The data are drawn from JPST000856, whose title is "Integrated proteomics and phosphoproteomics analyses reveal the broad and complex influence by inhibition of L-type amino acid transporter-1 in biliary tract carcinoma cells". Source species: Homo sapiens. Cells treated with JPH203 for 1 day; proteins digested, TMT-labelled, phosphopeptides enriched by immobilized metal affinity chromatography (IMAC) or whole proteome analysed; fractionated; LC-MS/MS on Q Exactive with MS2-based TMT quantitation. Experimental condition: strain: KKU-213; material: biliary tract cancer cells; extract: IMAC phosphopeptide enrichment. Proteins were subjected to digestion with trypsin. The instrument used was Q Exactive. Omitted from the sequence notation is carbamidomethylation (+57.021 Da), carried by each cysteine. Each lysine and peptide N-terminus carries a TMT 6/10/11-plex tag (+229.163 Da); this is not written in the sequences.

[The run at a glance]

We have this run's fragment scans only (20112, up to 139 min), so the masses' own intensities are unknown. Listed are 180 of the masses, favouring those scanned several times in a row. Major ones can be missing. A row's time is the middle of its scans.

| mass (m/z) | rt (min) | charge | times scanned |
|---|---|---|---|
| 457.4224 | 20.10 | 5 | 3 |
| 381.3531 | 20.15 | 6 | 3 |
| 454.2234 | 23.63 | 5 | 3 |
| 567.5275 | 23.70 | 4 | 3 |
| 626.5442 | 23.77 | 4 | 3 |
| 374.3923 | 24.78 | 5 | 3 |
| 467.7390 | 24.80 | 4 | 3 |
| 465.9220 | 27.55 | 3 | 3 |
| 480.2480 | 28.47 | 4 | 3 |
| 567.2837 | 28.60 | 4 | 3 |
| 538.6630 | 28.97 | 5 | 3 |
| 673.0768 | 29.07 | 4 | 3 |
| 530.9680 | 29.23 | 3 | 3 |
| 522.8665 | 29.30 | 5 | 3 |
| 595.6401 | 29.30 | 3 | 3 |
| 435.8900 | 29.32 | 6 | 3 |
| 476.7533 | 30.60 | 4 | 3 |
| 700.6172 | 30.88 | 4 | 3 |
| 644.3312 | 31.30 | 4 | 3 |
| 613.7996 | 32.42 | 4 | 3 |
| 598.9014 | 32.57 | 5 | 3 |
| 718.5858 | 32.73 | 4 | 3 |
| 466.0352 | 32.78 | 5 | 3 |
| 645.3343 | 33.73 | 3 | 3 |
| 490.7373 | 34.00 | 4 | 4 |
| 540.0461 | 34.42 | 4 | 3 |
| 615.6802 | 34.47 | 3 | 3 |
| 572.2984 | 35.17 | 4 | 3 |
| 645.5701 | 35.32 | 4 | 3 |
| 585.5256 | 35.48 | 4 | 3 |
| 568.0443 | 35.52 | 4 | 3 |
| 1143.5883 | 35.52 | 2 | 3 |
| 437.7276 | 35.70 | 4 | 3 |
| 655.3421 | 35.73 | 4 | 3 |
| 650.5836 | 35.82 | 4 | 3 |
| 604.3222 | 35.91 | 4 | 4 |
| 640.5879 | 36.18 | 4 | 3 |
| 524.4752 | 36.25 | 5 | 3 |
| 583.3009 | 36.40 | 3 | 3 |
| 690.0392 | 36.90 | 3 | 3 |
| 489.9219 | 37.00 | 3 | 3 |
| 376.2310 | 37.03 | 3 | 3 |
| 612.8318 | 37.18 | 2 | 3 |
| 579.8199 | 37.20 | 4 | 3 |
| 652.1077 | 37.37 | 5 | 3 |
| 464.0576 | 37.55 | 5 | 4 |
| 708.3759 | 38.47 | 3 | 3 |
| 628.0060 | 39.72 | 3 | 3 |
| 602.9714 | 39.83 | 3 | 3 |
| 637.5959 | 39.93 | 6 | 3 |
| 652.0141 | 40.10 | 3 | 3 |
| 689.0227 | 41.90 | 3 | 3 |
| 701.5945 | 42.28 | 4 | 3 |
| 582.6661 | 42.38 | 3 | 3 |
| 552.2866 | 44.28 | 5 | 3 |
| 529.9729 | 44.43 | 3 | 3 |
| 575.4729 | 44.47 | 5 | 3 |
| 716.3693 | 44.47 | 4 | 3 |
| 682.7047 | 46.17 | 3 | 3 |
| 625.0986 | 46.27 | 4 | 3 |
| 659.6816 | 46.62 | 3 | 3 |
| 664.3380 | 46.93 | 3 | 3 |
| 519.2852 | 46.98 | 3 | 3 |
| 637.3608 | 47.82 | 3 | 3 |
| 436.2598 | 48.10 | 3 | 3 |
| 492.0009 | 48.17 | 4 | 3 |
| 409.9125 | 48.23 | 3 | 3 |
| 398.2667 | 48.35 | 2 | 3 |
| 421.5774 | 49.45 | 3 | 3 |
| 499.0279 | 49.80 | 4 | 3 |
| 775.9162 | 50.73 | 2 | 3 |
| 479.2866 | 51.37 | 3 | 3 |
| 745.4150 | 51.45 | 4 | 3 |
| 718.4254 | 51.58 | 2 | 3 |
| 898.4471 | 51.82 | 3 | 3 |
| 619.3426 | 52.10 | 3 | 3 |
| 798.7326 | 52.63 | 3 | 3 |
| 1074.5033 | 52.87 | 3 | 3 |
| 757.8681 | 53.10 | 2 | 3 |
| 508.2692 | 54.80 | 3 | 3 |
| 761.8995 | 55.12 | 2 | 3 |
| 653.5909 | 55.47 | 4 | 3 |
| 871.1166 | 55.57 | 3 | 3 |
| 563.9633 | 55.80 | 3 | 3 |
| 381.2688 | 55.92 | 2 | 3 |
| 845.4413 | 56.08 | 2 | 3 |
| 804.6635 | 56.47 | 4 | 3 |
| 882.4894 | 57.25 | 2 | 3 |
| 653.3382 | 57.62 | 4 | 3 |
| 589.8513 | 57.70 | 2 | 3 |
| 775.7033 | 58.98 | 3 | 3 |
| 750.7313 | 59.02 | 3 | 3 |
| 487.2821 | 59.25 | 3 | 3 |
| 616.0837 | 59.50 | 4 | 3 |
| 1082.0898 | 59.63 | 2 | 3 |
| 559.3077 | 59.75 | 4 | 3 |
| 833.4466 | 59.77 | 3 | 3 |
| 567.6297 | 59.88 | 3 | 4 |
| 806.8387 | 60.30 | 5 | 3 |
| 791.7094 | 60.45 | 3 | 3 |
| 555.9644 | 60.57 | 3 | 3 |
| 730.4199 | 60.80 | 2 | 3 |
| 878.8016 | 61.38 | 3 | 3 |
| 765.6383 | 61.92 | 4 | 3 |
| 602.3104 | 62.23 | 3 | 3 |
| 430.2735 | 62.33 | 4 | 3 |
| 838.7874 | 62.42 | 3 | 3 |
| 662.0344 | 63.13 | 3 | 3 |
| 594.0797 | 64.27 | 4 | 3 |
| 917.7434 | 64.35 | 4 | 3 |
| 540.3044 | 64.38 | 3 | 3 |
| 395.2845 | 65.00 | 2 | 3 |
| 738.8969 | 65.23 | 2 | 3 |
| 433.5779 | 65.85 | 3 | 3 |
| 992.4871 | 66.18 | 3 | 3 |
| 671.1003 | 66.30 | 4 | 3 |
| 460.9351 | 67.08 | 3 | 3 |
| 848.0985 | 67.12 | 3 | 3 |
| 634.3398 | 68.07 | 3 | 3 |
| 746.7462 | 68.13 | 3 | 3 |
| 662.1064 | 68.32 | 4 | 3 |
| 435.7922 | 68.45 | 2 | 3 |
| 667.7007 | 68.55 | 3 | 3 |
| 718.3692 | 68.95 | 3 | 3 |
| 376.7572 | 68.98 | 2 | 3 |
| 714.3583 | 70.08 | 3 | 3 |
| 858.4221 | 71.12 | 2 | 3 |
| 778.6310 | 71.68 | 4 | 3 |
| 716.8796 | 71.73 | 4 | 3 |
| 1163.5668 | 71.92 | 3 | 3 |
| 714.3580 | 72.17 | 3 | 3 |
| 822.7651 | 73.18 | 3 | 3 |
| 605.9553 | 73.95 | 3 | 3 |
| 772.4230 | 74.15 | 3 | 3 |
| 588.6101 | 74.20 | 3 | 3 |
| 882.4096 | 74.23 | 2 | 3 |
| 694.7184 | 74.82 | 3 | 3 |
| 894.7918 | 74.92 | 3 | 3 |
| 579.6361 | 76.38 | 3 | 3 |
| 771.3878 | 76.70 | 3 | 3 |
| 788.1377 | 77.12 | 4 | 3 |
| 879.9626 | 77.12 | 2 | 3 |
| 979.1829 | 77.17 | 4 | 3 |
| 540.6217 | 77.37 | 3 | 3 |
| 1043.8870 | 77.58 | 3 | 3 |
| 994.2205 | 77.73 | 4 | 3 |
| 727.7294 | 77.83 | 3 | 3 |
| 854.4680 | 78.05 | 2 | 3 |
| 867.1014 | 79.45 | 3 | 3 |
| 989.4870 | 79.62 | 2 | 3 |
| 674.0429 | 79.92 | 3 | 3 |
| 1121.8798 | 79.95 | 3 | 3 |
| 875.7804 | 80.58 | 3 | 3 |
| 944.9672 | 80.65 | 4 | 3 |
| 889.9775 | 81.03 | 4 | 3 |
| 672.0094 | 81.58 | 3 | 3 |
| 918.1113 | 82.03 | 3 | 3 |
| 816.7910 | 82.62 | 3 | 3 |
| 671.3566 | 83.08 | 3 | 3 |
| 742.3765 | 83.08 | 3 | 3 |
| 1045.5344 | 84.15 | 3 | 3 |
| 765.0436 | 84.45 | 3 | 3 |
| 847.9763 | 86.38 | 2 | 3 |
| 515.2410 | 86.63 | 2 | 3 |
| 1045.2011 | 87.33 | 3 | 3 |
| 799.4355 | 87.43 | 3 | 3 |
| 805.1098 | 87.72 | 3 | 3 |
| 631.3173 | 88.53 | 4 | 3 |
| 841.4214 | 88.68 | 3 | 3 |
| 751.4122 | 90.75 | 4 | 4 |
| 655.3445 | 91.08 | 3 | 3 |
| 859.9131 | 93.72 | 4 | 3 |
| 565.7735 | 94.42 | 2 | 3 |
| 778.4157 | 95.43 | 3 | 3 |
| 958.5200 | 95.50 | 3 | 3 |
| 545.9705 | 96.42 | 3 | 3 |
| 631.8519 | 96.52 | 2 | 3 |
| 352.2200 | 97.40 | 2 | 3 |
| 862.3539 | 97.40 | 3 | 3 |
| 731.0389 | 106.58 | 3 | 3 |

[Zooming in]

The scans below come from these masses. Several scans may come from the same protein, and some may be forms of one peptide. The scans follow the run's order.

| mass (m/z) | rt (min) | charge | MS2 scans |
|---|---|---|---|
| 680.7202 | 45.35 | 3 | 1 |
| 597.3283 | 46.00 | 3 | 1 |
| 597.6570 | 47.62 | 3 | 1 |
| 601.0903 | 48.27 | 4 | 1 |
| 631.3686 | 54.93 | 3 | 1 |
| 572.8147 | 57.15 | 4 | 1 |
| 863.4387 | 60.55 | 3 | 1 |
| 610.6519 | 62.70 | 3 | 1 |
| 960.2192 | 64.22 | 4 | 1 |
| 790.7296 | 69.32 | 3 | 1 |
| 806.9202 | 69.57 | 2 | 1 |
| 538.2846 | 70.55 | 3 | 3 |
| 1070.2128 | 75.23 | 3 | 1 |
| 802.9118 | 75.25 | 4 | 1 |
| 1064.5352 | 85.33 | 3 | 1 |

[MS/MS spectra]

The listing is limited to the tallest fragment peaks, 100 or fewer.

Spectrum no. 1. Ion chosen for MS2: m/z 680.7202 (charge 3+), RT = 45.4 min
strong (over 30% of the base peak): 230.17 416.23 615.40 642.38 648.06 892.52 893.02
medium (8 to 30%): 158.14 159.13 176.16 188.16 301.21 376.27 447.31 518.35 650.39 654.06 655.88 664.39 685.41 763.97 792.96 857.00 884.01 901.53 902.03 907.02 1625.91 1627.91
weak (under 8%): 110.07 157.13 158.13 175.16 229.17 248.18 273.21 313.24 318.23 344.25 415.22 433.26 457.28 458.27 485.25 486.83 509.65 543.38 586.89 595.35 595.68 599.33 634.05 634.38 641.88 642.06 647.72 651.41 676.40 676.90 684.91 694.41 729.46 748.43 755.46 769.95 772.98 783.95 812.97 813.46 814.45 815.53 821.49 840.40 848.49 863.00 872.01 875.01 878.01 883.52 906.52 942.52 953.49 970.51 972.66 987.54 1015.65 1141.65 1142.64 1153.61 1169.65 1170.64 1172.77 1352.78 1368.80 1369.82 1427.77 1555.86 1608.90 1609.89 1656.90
Match: ADS[+79.9663]RESLKPAAK
Estimated probability: 99%
Peak identities:
* 230.17 = whole tag
* 273.21 = a1
* 301.21 = b1
* 376.27 = y1
* 416.23 = b2
* 447.31 = y2
* 485.25 = b3-H3PO4
* 486.83 = y5++
* 518.35 = y3
* 543.38 = y6++
* 586.89 = y7++
* 615.40 = y4
* 648.06 = precursor-H3PO4+++
* 651.41 = y8++
* 664.39 = b8-H3PO4++
* 729.46 = y9++
* 748.43 = b10-H3PO4++
* 763.97 = y10-H3PO4++
* 783.95 = b11-H3PO4++
* 821.49 = y11-H3PO4++
* 970.51 = b7-H3PO4
* 972.66 = y5
* 1172.77 = y7

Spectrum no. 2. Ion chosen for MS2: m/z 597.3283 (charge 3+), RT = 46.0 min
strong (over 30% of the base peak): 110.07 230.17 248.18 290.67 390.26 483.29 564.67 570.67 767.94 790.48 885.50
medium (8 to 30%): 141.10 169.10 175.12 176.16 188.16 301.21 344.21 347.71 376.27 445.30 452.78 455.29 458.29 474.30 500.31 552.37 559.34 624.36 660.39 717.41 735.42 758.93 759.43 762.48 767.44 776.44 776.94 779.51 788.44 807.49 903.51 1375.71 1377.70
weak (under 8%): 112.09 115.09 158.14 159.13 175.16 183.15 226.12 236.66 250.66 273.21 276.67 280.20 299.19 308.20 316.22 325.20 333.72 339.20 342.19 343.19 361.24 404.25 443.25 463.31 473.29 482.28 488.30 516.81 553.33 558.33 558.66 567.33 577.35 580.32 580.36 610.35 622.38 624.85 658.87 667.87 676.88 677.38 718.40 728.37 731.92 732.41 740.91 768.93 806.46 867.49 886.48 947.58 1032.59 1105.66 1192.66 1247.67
Match: NRPPLPAGT[+79.9663]NSK
Estimated probability: 65%
Competing matches: NRPPLPAGTNS[+79.9663]K (confidence 35%)
Peak identities (first sequence):
* 112.09 = imm. R-NH3
* 226.12 = int. PAG
* 230.17 = whole tag
* 250.66 = b2++
* 290.67 = b3-NH3++
* 299.19 = b3++
* 308.20 = int. PPL
* 316.22 = a1
* 339.20 = b4-NH3++
* 344.21 = b1
* 347.71 = b4++
* 376.27 = y1
* 404.25 = b5++
* 443.25 = y7-H3PO4++
* 445.30 = y2-H2O
* 452.78 = b6++
* 463.31 = y2
* 483.29 = b2-NH3
* 488.30 = b7++
* 500.31 = b2
* 516.81 = b8++
* 558.33 = b9-H3PO4++
* 559.34 = y3-H2O
* 564.67 = precursor-H3PO4+++
* 577.35 = y3
* 658.87 = b11-H3PO4++
* 660.39 = y4-H3PO4
* 717.41 = y5-H3PO4
* 788.44 = y6-H3PO4
* 790.48 = b5-NH3
* 885.50 = y7-H3PO4

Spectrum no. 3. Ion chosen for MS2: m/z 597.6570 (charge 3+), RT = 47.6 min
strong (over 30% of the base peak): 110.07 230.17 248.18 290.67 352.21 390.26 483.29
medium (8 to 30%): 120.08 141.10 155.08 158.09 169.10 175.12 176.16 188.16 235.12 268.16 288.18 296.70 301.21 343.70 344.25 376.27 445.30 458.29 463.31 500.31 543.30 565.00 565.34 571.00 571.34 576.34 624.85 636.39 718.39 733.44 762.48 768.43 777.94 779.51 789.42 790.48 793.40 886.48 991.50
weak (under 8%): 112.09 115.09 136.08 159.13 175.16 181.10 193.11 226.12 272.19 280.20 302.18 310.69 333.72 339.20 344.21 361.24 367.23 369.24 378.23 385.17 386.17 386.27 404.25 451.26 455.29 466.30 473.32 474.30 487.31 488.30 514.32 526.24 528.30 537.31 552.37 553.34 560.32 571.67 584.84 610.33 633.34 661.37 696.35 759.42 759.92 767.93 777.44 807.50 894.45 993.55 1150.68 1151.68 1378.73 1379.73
Match: NRPPLPAGT[+79.9663]N[+0.9840]SK
Estimated probability: 70%
Peak identities:
* 112.09 = imm. R-NH3
* 226.12 = int. PAG
* 230.17 = whole tag
* 290.67 = b3-NH3++
* 339.20 = b4-NH3++
* 344.21 = b1
* 376.27 = y1
* 404.25 = b5++
* 445.30 = y2-H2O
* 463.31 = y2
* 483.29 = b2-NH3
* 488.30 = b7++
* 500.31 = b2
* 560.32 = y3-H2O
* 565.00 = precursor-H3PO4+++
* 661.37 = y4-H3PO4
* 718.39 = y5-H3PO4
* 779.51 = a5
* 789.42 = y6-H3PO4
* 790.48 = b5-NH3
* 807.50 = b5
* 886.48 = y7-H3PO4

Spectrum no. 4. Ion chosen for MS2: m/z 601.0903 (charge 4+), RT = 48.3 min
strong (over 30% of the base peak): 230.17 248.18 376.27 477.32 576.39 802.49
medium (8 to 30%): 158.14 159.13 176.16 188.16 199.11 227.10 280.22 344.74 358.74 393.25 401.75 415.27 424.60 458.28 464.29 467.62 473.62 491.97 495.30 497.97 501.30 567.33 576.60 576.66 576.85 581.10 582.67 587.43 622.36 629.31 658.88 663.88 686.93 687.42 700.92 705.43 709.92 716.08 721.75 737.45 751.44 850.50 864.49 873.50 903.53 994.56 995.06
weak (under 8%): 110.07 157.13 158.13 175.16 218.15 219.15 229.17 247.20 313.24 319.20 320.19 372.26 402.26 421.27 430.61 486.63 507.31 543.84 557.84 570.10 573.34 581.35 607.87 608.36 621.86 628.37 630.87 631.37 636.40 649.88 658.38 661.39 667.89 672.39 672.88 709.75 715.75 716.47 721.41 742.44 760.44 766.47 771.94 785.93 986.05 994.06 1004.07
Match: KES[+79.9663]KEETPEVTK
Estimated probability: 90%
Competing matches: KESKEET[+79.9663]PEVTK (confidence 5%)
Peak identities (first sequence):
* 230.17 = whole tag
* 358.74 = b2++
* 376.27 = y1
* 393.25 = b3-H3PO4++
* 401.75 = y5++
* 477.32 = y2
* 576.39 = y3
* 576.60 = precursor-H3PO4++++
* 576.85 = precursor-H3PO4++++ iso1
* 587.43 = b1
* 636.40 = b5-H3PO4++
* 687.42 = y4-H2O
* 700.92 = b6-H3PO4++
* 705.43 = y4
* 716.47 = b2
* 751.44 = b7-H3PO4++
* 802.49 = y5
* 864.49 = b9-H3PO4++
* 903.53 = y6

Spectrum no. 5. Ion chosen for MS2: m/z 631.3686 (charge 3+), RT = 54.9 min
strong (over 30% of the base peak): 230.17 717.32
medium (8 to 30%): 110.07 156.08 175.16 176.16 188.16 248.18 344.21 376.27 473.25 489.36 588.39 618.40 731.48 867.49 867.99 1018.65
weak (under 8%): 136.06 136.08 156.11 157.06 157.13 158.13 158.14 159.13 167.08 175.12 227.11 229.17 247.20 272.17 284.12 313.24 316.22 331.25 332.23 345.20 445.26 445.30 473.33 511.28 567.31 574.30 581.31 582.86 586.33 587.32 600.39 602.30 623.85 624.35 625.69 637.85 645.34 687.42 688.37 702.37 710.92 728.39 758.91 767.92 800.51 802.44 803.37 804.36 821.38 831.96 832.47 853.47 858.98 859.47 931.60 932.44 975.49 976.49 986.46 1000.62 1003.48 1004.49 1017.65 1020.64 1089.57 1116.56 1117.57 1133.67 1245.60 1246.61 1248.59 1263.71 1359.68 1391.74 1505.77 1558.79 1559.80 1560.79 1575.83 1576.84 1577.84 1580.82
Match: NEEDSKIELK
Estimated probability: 99%
Peak identities:
* 230.17 = whole tag
* 316.22 = a1
* 344.21 = b1
* 376.27 = y1
* 445.26 = a2
* 473.25 = b2
* 489.36 = y2
* 574.30 = a3
* 581.31 = b6++
* 588.39 = y6++
* 600.39 = y3-H2O
* 602.30 = b3
* 618.40 = y3
* 625.69 = precursor-NH3+++
* 637.85 = b7++
* 687.42 = int. SKIE
* 702.37 = b8++
* 717.32 = b4
* 731.48 = y4
* 758.91 = b9++
* 804.36 = b5

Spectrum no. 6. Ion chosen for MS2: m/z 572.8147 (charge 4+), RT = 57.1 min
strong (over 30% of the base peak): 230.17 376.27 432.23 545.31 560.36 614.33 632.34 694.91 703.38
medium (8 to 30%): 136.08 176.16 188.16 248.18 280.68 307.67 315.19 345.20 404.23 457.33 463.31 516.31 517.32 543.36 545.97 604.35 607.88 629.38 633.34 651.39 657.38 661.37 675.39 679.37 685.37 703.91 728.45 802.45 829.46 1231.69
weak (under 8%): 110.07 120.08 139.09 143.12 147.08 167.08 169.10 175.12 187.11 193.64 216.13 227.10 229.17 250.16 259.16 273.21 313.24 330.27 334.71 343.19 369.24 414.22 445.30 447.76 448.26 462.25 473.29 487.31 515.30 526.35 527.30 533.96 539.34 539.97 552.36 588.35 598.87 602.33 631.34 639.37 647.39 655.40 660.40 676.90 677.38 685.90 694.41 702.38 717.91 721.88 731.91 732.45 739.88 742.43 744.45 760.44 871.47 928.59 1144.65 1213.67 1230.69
Match: DSISAVSSEKVS[+79.9663]PSK
Estimated probability: 99%
Peak identities:
* 169.10 = int. VS-H2O
* 187.11 = int. VS
* 230.17 = whole tag
* 280.68 = y3++
* 315.19 = y4-H3PO4++
* 345.20 = b1
* 376.27 = y1
* 404.23 = a2
* 414.22 = b2-H2O
* 432.23 = b2
* 445.30 = y2-H2O
* 457.33 = int. KV
* 463.31 = y2
* 487.31 = int. EK
* 517.32 = a3
* 527.30 = b3-H2O
* 543.36 = y6-H3PO4++
* 545.31 = b3
* 560.36 = y3
* 604.35 = a4
* 607.88 = y7-H3PO4++
* 614.33 = b4-H2O
* 629.38 = y4-H3PO4
* 632.34 = b4
* 651.39 = y8-H3PO4++
* 661.37 = int. SSEK
* 675.39 = a5
* 685.37 = b5-H2O
* 694.91 = y9-H3PO4++
* 703.38 = b5
* 728.45 = y5-H3PO4
* 731.91 = b10++
* 744.45 = y10-H3PO4++
* 802.45 = b6
* 871.47 = b7-H2O

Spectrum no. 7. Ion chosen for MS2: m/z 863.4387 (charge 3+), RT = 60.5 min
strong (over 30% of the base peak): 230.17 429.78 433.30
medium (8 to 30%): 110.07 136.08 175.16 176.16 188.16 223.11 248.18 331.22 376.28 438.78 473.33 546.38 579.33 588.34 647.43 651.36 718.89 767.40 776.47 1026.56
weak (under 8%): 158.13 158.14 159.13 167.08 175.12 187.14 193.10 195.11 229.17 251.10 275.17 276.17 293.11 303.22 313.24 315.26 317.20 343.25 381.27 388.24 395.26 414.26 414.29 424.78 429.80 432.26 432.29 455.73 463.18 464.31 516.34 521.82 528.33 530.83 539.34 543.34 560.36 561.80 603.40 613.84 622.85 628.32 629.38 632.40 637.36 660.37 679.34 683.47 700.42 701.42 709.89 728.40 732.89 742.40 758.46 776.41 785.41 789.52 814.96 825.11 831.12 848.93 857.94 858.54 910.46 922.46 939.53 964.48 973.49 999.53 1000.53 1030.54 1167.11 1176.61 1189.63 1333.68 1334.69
Match: TTKS[+79.9663]PSDSGYSYETIGK
Estimated probability: 90%
Competing matches: TTKSPS[+79.9663]DSGYSYETIGK (confidence 5%)
Peak identities (first sequence):
* 136.08 = imm. Y
* 223.11 = int. YS-CO
* 230.17 = whole tag
* 251.10 = int. YS
* 293.11 = int. YE
* 303.22 = a1
* 331.22 = b1
* 376.28 = y1
* 395.26 = b3++
* 414.26 = b2-H2O
* 429.78 = b4-H3PO4++
* 432.26 = b2
* 433.30 = y2
* 521.82 = b6-H3PO4++
* 546.38 = y3
* 561.80 = b6-H2O++
* 579.33 = b7-H3PO4++
* 622.85 = b8-H3PO4++
* 628.32 = b7++
* 647.43 = y4
* 651.36 = b9-H3PO4++
* 732.89 = b10-H3PO4++
* 758.46 = y5-H2O
* 776.41 = b11-H3PO4++
* 776.47 = y5
* 789.52 = b3
* 857.94 = b12-H3PO4++
* 858.54 = b4-H3PO4
* 922.46 = b13-H3PO4++
* 939.53 = y6
* 1026.56 = y7
* 1189.63 = y8
* 1333.68 = y10
* 1334.69 = y10 iso1

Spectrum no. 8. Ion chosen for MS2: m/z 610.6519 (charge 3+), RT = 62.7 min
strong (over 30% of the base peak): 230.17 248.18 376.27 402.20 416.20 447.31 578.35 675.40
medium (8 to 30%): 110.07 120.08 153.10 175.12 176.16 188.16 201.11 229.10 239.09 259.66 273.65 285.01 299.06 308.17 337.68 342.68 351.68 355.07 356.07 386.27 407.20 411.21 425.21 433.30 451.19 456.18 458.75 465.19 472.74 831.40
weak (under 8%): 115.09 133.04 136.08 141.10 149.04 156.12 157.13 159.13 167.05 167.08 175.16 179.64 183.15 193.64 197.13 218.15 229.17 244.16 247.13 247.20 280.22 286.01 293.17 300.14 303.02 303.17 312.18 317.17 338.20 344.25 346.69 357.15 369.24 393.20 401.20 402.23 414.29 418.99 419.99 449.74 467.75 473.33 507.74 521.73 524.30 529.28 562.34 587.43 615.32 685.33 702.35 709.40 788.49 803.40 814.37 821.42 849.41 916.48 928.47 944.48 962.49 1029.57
Match: RCS[+79.9663]SELLPMAK
Estimated probability: 90%
Competing matches: RCSS[+79.9663]ELLPMAK (confidence 5%)
Peak identities (first sequence):
* 133.04 = imm. C(cam)
* 193.64 = b1++
* 230.17 = whole tag
* 273.65 = b2++
* 300.14 = int. PMA
* 308.17 = b3-H3PO4++
* 338.20 = y4++
* 351.68 = b4-H3PO4++
* 357.15 = b3++
* 376.27 = y1
* 386.27 = b1
* 416.20 = b5-H3PO4++
* 447.31 = y2
* 456.18 = b5-H2O++
* 465.19 = b5++
* 472.74 = b6-H3PO4++
* 521.73 = b6++
* 578.35 = y3
* 615.32 = b3-H3PO4
* 675.40 = y4
* 702.35 = b4-H3PO4
* 788.49 = y5
* 831.40 = b5-H3PO4
* 944.48 = b6-H3PO4

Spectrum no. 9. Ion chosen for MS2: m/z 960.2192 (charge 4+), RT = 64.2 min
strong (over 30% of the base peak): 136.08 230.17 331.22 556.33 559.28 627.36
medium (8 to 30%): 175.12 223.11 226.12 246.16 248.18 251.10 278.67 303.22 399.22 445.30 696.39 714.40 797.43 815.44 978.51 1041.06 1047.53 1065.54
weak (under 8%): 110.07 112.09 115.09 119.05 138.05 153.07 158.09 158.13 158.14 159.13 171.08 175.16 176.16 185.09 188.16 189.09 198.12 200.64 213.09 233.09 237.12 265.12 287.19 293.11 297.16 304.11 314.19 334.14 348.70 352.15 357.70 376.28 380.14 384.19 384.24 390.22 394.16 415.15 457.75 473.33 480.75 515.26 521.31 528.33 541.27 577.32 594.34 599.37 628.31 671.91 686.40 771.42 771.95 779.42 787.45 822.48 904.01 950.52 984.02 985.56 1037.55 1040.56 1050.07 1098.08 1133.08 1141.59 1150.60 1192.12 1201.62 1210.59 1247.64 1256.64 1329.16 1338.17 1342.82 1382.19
Match: TPQASTYSYETSDLCYTAEKKS[+79.9663]PSEAR
Estimated probability: 98%
Peak identities:
* 112.09 = imm. R-NH3
* 136.08 = imm. Y
* 158.09 = y1-NH3
* 171.08 = int. ST-H2O
* 175.12 = y1
* 185.09 = int. PS
* 189.09 = int. ST
* 198.12 = int. PQ-CO
* 223.11 = y4-NH3++
* 226.12 = int. PQ
* 230.17 = whole tag
* 233.09 = int. YS-H2O
* 237.12 = int. TY-CO
* 246.16 = y2
* 251.10 = int. YS
* 265.12 = int. TY
* 293.11 = int. YE
* 297.16 = int. PQA
* 303.22 = a1
* 304.11 = int. TSD
* 331.22 = b1
* 334.14 = int. STY-H2O
* 352.15 = int. STY
* 380.14 = int. SYE
* 384.19 = int. PQAS
* 394.16 = int. YET
* 528.33 = a3
* 541.27 = y5-H2O
* 556.33 = b3
* 559.28 = y5
* 599.37 = a4
* 627.36 = b4
* 671.91 = y8-H3PO4++
* 686.40 = a5
* 696.39 = b5-H2O
* 714.40 = b5
* 771.95 = y10-H3PO4++
* 787.45 = a6
* 797.43 = b6-H2O
* 815.44 = b6
* 822.48 = y11-H3PO4++
* 904.01 = y12-H3PO4++
* 950.52 = a7
* 978.51 = b7
* 984.02 = y13-H3PO4++
* 985.56 = y7-H3PO4
* 1037.55 = a8
* 1040.56 = y14-H3PO4++
* 1041.06 = y14-H3PO4++ iso1
* 1047.53 = b8-H2O
* 1065.54 = b8
* 1098.08 = y15-H3PO4++
* 1141.59 = y16-H3PO4++
* 1192.12 = y17-H3PO4++
* 1210.59 = b9-H2O
* 1256.64 = y18-H3PO4++
* 1338.17 = y19-H3PO4++
* 1342.82 = y8-H3PO4

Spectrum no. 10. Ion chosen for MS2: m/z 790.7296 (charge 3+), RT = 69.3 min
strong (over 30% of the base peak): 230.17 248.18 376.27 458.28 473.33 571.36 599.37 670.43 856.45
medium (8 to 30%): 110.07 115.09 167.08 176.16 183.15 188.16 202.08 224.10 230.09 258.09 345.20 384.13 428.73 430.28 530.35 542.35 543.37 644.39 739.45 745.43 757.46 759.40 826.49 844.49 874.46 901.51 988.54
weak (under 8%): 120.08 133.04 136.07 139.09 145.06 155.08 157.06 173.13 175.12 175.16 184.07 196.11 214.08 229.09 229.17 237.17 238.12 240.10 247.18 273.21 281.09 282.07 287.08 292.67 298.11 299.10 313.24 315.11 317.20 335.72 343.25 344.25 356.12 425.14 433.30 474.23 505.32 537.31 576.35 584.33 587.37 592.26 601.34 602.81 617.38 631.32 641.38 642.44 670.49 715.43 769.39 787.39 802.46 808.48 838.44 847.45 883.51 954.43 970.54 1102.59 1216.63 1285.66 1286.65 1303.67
Match: DLLVSSGSNNSLPCGS[+79.9663]PK
Estimated probability: 99%
Peak identities:
* 133.04 = imm. C(cam)
* 145.06 = int. SG
* 184.07 = int. SN-H2O
* 202.08 = int. SN
* 229.09 = int. NN
* 230.09 = int. PC-CO
* 230.17 = whole tag
* 237.17 = y2++
* 258.09 = int. PC
* 315.11 = int. PCG
* 317.20 = a1
* 345.20 = b1
* 376.27 = y1
* 428.73 = y6-H3PO4++
* 430.28 = a2
* 458.28 = b2
* 473.33 = y2
* 542.35 = y3-H3PO4
* 543.37 = a3
* 571.36 = b3
* 599.37 = y4-H3PO4
* 642.44 = a4
* 670.43 = b4
* 739.45 = b5-H2O
* 757.46 = b5
* 759.40 = y5-H3PO4
* 826.49 = b6-H2O
* 844.49 = b6
* 856.45 = y6-H3PO4
* 883.51 = b7-H2O
* 901.51 = b7
* 954.43 = y6
* 970.54 = b8-H2O
* 988.54 = b8
* 1102.59 = b9
* 1216.63 = b10
* 1285.66 = b11-H2O
* 1286.65 = b11-NH3
* 1303.67 = b11

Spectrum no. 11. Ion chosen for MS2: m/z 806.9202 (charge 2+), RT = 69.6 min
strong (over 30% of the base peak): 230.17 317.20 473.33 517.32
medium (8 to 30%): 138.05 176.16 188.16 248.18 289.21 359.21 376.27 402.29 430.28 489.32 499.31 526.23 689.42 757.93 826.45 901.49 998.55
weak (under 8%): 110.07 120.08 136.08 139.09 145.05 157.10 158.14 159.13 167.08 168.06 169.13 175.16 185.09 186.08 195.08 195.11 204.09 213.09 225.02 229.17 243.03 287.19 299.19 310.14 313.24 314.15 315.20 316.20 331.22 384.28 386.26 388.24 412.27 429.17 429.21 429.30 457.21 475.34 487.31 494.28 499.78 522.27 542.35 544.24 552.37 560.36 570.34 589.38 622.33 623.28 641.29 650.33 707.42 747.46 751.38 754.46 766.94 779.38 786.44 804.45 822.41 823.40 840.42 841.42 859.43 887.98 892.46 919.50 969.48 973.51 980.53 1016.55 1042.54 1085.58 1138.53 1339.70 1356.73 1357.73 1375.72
Match: SISPPDFS[+79.9663]PK
Estimated probability: 99%
Peak identities:
* 120.08 = imm. F
* 157.10 = int. SP-CO
* 167.08 = int. SP-H2O
* 185.09 = int. SP
* 195.11 = int. PP
* 213.09 = int. PD
* 230.17 = whole tag
* 289.21 = a1
* 310.14 = int. PPD
* 317.20 = b1
* 376.27 = y1
* 402.29 = a2
* 412.27 = b2-H2O
* 430.28 = b2
* 457.21 = int. PPDF
* 473.33 = y2
* 489.32 = a3
* 499.31 = b3-H2O
* 499.78 = y7-H3PO4++
* 517.32 = b3
* 542.35 = y3-H3PO4
* 689.42 = y4-H3PO4
* 757.93 = precursor-H3PO4++
* 804.45 = y5-H3PO4
* 826.45 = b6
* 901.49 = y6-H3PO4
* 973.51 = b7
* 998.55 = y7-H3PO4
* 1042.54 = b8-H3PO4
* 1085.58 = y8-H3PO4

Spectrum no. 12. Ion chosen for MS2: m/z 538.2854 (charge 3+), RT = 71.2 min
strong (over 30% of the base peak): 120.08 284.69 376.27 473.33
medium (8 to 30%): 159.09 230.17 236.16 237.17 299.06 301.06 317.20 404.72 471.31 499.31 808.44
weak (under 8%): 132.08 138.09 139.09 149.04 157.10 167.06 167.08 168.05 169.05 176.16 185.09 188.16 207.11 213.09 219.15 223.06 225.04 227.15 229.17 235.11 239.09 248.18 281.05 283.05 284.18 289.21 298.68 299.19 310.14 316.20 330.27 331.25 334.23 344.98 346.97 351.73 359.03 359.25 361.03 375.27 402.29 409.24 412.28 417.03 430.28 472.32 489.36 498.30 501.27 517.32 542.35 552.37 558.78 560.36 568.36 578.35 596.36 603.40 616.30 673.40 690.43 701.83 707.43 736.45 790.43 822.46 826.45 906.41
Same neutral mass as scan 11, in a different charge state, but 2 min later. A modification may sit on another residue here, which would move the fragments between the two sites. The peaks in common include that scan's b1, b2, y1 and y2.
Match: SIS[+79.9663]PPDFSPK
Estimated probability: 99%
Peak identities:
* 120.08 = imm. F
* 157.10 = int. SP-CO
* 167.08 = int. SP-H2O
* 185.09 = int. SP
* 207.11 = int. FS-CO
* 213.09 = int. PD
* 230.17 = whole tag
* 235.11 = int. FS
* 237.17 = y2++
* 289.21 = a1
* 310.14 = int. PPD
* 317.20 = b1
* 359.25 = y1-NH3
* 376.27 = y1
* 402.29 = a2
* 412.28 = b2-H2O
* 430.28 = b2
* 473.33 = y2
* 499.31 = b3-H3PO4
* 542.35 = y3-H2O
* 560.36 = y3
* 596.36 = b4-H3PO4
* 707.43 = y4
* 808.44 = b6-H3PO4
* 822.46 = y5
* 906.41 = b6

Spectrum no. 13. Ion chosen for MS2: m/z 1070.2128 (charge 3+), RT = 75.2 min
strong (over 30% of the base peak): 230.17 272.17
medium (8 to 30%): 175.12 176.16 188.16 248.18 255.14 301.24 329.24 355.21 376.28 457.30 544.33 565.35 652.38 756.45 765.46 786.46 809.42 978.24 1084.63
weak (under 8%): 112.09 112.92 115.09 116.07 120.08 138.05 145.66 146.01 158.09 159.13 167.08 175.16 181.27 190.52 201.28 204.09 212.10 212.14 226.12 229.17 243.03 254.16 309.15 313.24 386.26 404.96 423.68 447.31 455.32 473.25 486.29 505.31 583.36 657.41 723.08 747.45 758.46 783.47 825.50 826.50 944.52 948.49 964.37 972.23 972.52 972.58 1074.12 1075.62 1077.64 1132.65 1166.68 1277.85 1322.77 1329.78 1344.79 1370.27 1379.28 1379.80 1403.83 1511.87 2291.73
Match: VQSLEGEKLS[+79.9663]PKS[+79.9663]DISPLT[+79.9663]PR
Estimated probability: 90%
Competing matches: VQSLEGEKLS[+79.9663]PKS[+79.9663]DIS[+79.9663]PLTPR (confidence 5%)
Peak identities (first sequence):
* 112.09 = imm. R-NH3
* 158.09 = y1-NH3
* 175.12 = y1
* 230.17 = whole tag
* 254.16 = y2-H2O
* 255.14 = y2-NH3
* 272.17 = y2
* 301.24 = a1
* 329.24 = b1
* 355.21 = y3-H3PO4
* 455.32 = int. PK
* 457.30 = b2
* 544.33 = b3
* 565.35 = y5-H3PO4
* 652.38 = y6-H3PO4
* 657.41 = b4
* 756.45 = b10-H3PO4++
* 758.46 = a5
* 765.46 = y7-H3PO4
* 786.46 = b5
* 944.52 = a7
* 972.52 = b7
* 1329.78 = b8
* 1511.87 = b10-H3PO4

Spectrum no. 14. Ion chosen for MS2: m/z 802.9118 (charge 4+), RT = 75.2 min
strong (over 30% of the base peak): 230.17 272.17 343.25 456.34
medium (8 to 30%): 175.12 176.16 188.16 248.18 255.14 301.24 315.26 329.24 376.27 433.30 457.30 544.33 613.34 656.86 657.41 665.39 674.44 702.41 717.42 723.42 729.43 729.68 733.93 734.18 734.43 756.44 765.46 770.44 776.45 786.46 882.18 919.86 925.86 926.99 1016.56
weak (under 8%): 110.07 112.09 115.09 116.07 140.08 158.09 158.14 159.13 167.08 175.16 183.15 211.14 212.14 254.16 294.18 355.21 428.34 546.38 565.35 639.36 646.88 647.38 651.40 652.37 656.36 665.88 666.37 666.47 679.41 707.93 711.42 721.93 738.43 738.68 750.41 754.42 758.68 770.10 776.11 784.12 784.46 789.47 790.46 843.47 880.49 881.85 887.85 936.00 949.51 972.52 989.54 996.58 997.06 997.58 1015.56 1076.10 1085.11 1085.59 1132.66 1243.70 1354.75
Same neutral mass as scan 13, at another charge and at about the same time. Recurring here: scan 13's b1, b2, b3, b4, b5, b7, y1 and y2.
Match: VQSLEGEKLS[+79.9663]PKS[+79.9663]DISPLT[+79.9663]PR
Estimated probability: 95%
Peak identities:
* 112.09 = imm. R-NH3
* 158.09 = y1-NH3
* 175.12 = y1
* 230.17 = whole tag
* 254.16 = y2-H2O
* 255.14 = y2-NH3
* 272.17 = y2
* 301.24 = a1
* 329.24 = b1
* 355.21 = y3-H3PO4
* 457.30 = b2
* 544.33 = b3
* 565.35 = y5-H3PO4
* 652.37 = y6-H3PO4
* 657.41 = b4
* 665.39 = b8++
* 721.93 = b9++
* 756.44 = b10-H3PO4++
* 765.46 = y7-H3PO4
* 786.46 = b5
* 843.47 = b6
* 880.49 = y8-H3PO4
* 972.52 = b7

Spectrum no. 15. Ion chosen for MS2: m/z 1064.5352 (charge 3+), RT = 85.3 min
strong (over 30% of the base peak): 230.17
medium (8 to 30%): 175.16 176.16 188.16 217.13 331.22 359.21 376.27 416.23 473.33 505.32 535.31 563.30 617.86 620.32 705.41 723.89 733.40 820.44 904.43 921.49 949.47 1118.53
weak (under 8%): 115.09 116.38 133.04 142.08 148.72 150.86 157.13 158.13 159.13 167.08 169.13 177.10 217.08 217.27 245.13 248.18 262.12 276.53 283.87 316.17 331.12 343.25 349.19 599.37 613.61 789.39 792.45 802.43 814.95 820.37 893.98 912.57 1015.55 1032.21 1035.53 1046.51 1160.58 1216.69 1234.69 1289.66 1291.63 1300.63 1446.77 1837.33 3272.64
Match: EGFGLSENPFASLS[+79.9663]PDEQKDEK
Estimated probability: 95%
Competing matches: EGFGLSENPFAS[+79.9663]LSPDEQKDEK (confidence 5%)
Peak identities (first sequence):
* 217.08 = int. SE
* 217.13 = int. PF-CO
* 230.17 = whole tag
* 245.13 = int. PF
* 262.12 = int. GFG
* 316.17 = int. PFA
* 331.12 = int. SEN
* 331.22 = a1
* 359.21 = b1
* 376.27 = y1
* 416.23 = b2
* 505.32 = y2
* 535.31 = a3
* 563.30 = b3
* 617.86 = y6++
* 620.32 = b4
* 705.41 = a5
* 723.89 = y8++
* 733.40 = b5
* 802.43 = b6-H2O
* 814.95 = y10-H3PO4++
* 820.44 = b6
* 893.98 = y12-H3PO4++
* 921.49 = a7
* 949.47 = b7
* 1046.51 = b8-NH3
* 1160.58 = b9
* 1216.69 = y6-H2O
* 1234.69 = y6
* 1446.77 = y8

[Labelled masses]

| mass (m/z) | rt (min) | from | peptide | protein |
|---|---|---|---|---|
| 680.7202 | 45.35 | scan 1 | ADS[+79.9663]RESLKPAAK | MAP1B |
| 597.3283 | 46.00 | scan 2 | NRPPLPAGT[+79.9663]NSK (site uncertain) | TMPO |
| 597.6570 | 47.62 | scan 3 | NRPPLPAGT[+79.9663]N[+0.9840]SK (uncertain) | TMPO, if the peptide is right |
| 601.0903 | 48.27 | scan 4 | KES[+79.9663]KEETPEVTK (site uncertain) | MAP1B |
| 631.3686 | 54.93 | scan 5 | NEEDSKIELK | TMPO |
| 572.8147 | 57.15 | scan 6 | DSISAVSSEKVS[+79.9663]PSK | MAP1B |
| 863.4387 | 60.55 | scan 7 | TTKS[+79.9663]PSDSGYSYETIGK (site uncertain) | MAP1B |
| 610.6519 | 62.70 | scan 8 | RCS[+79.9663]SELLPMAK (site uncertain) | PRR14L |
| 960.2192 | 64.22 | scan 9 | TPQASTYSYETSDLCYTAEKKS[+79.9663]PSEAR | MAP1B |
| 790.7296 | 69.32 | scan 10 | DLLVSSGSNNSLPCGS[+79.9663]PK | PRR14L |
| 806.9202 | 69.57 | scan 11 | SISPPDFS[+79.9663]PK | MAP1B |
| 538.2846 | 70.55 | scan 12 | SIS[+79.9663]PPDFSPK | MAP1B |
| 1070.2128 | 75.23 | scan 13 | VQSLEGEKLS[+79.9663]PKS[+79.9663]DISPLT[+79.9663]PR (site uncertain) | MAP1B |
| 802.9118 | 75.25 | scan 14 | VQSLEGEKLS[+79.9663]PKS[+79.9663]DISPLT[+79.9663]PR | MAP1B |
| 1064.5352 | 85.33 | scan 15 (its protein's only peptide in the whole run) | EGFGLSENPFASLS[+79.9663]PDEQKDEK (site uncertain) | NUP42 (rests on one peptide) |

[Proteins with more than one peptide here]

- Scans 1, 4, 6, 7, 9, 11, 12, 13 and 14: 7 peptides of Microtubule-associated protein 1B (MAP1B, P46821). These scans cover residues 539-550, 559-570, 1241-1255, 1618-1627, 1770-1790, 1912-1928 and 2051-2077 of its 2468 residues.
- Scans 2 and 5: 2 peptides of Lamina-associated polypeptide 2, isoforms beta/gamma (TMPO, P42167). These scans cover residues 49-60 and 186-195 of its 454 residues. Scan 3 may belong here too.
- Scans 8 and 10: 2 peptides of Protein PRR14L (PRR14L, Q5THK1). These scans cover residues 1014-1031 and 1639-1649 of its 2151 residues.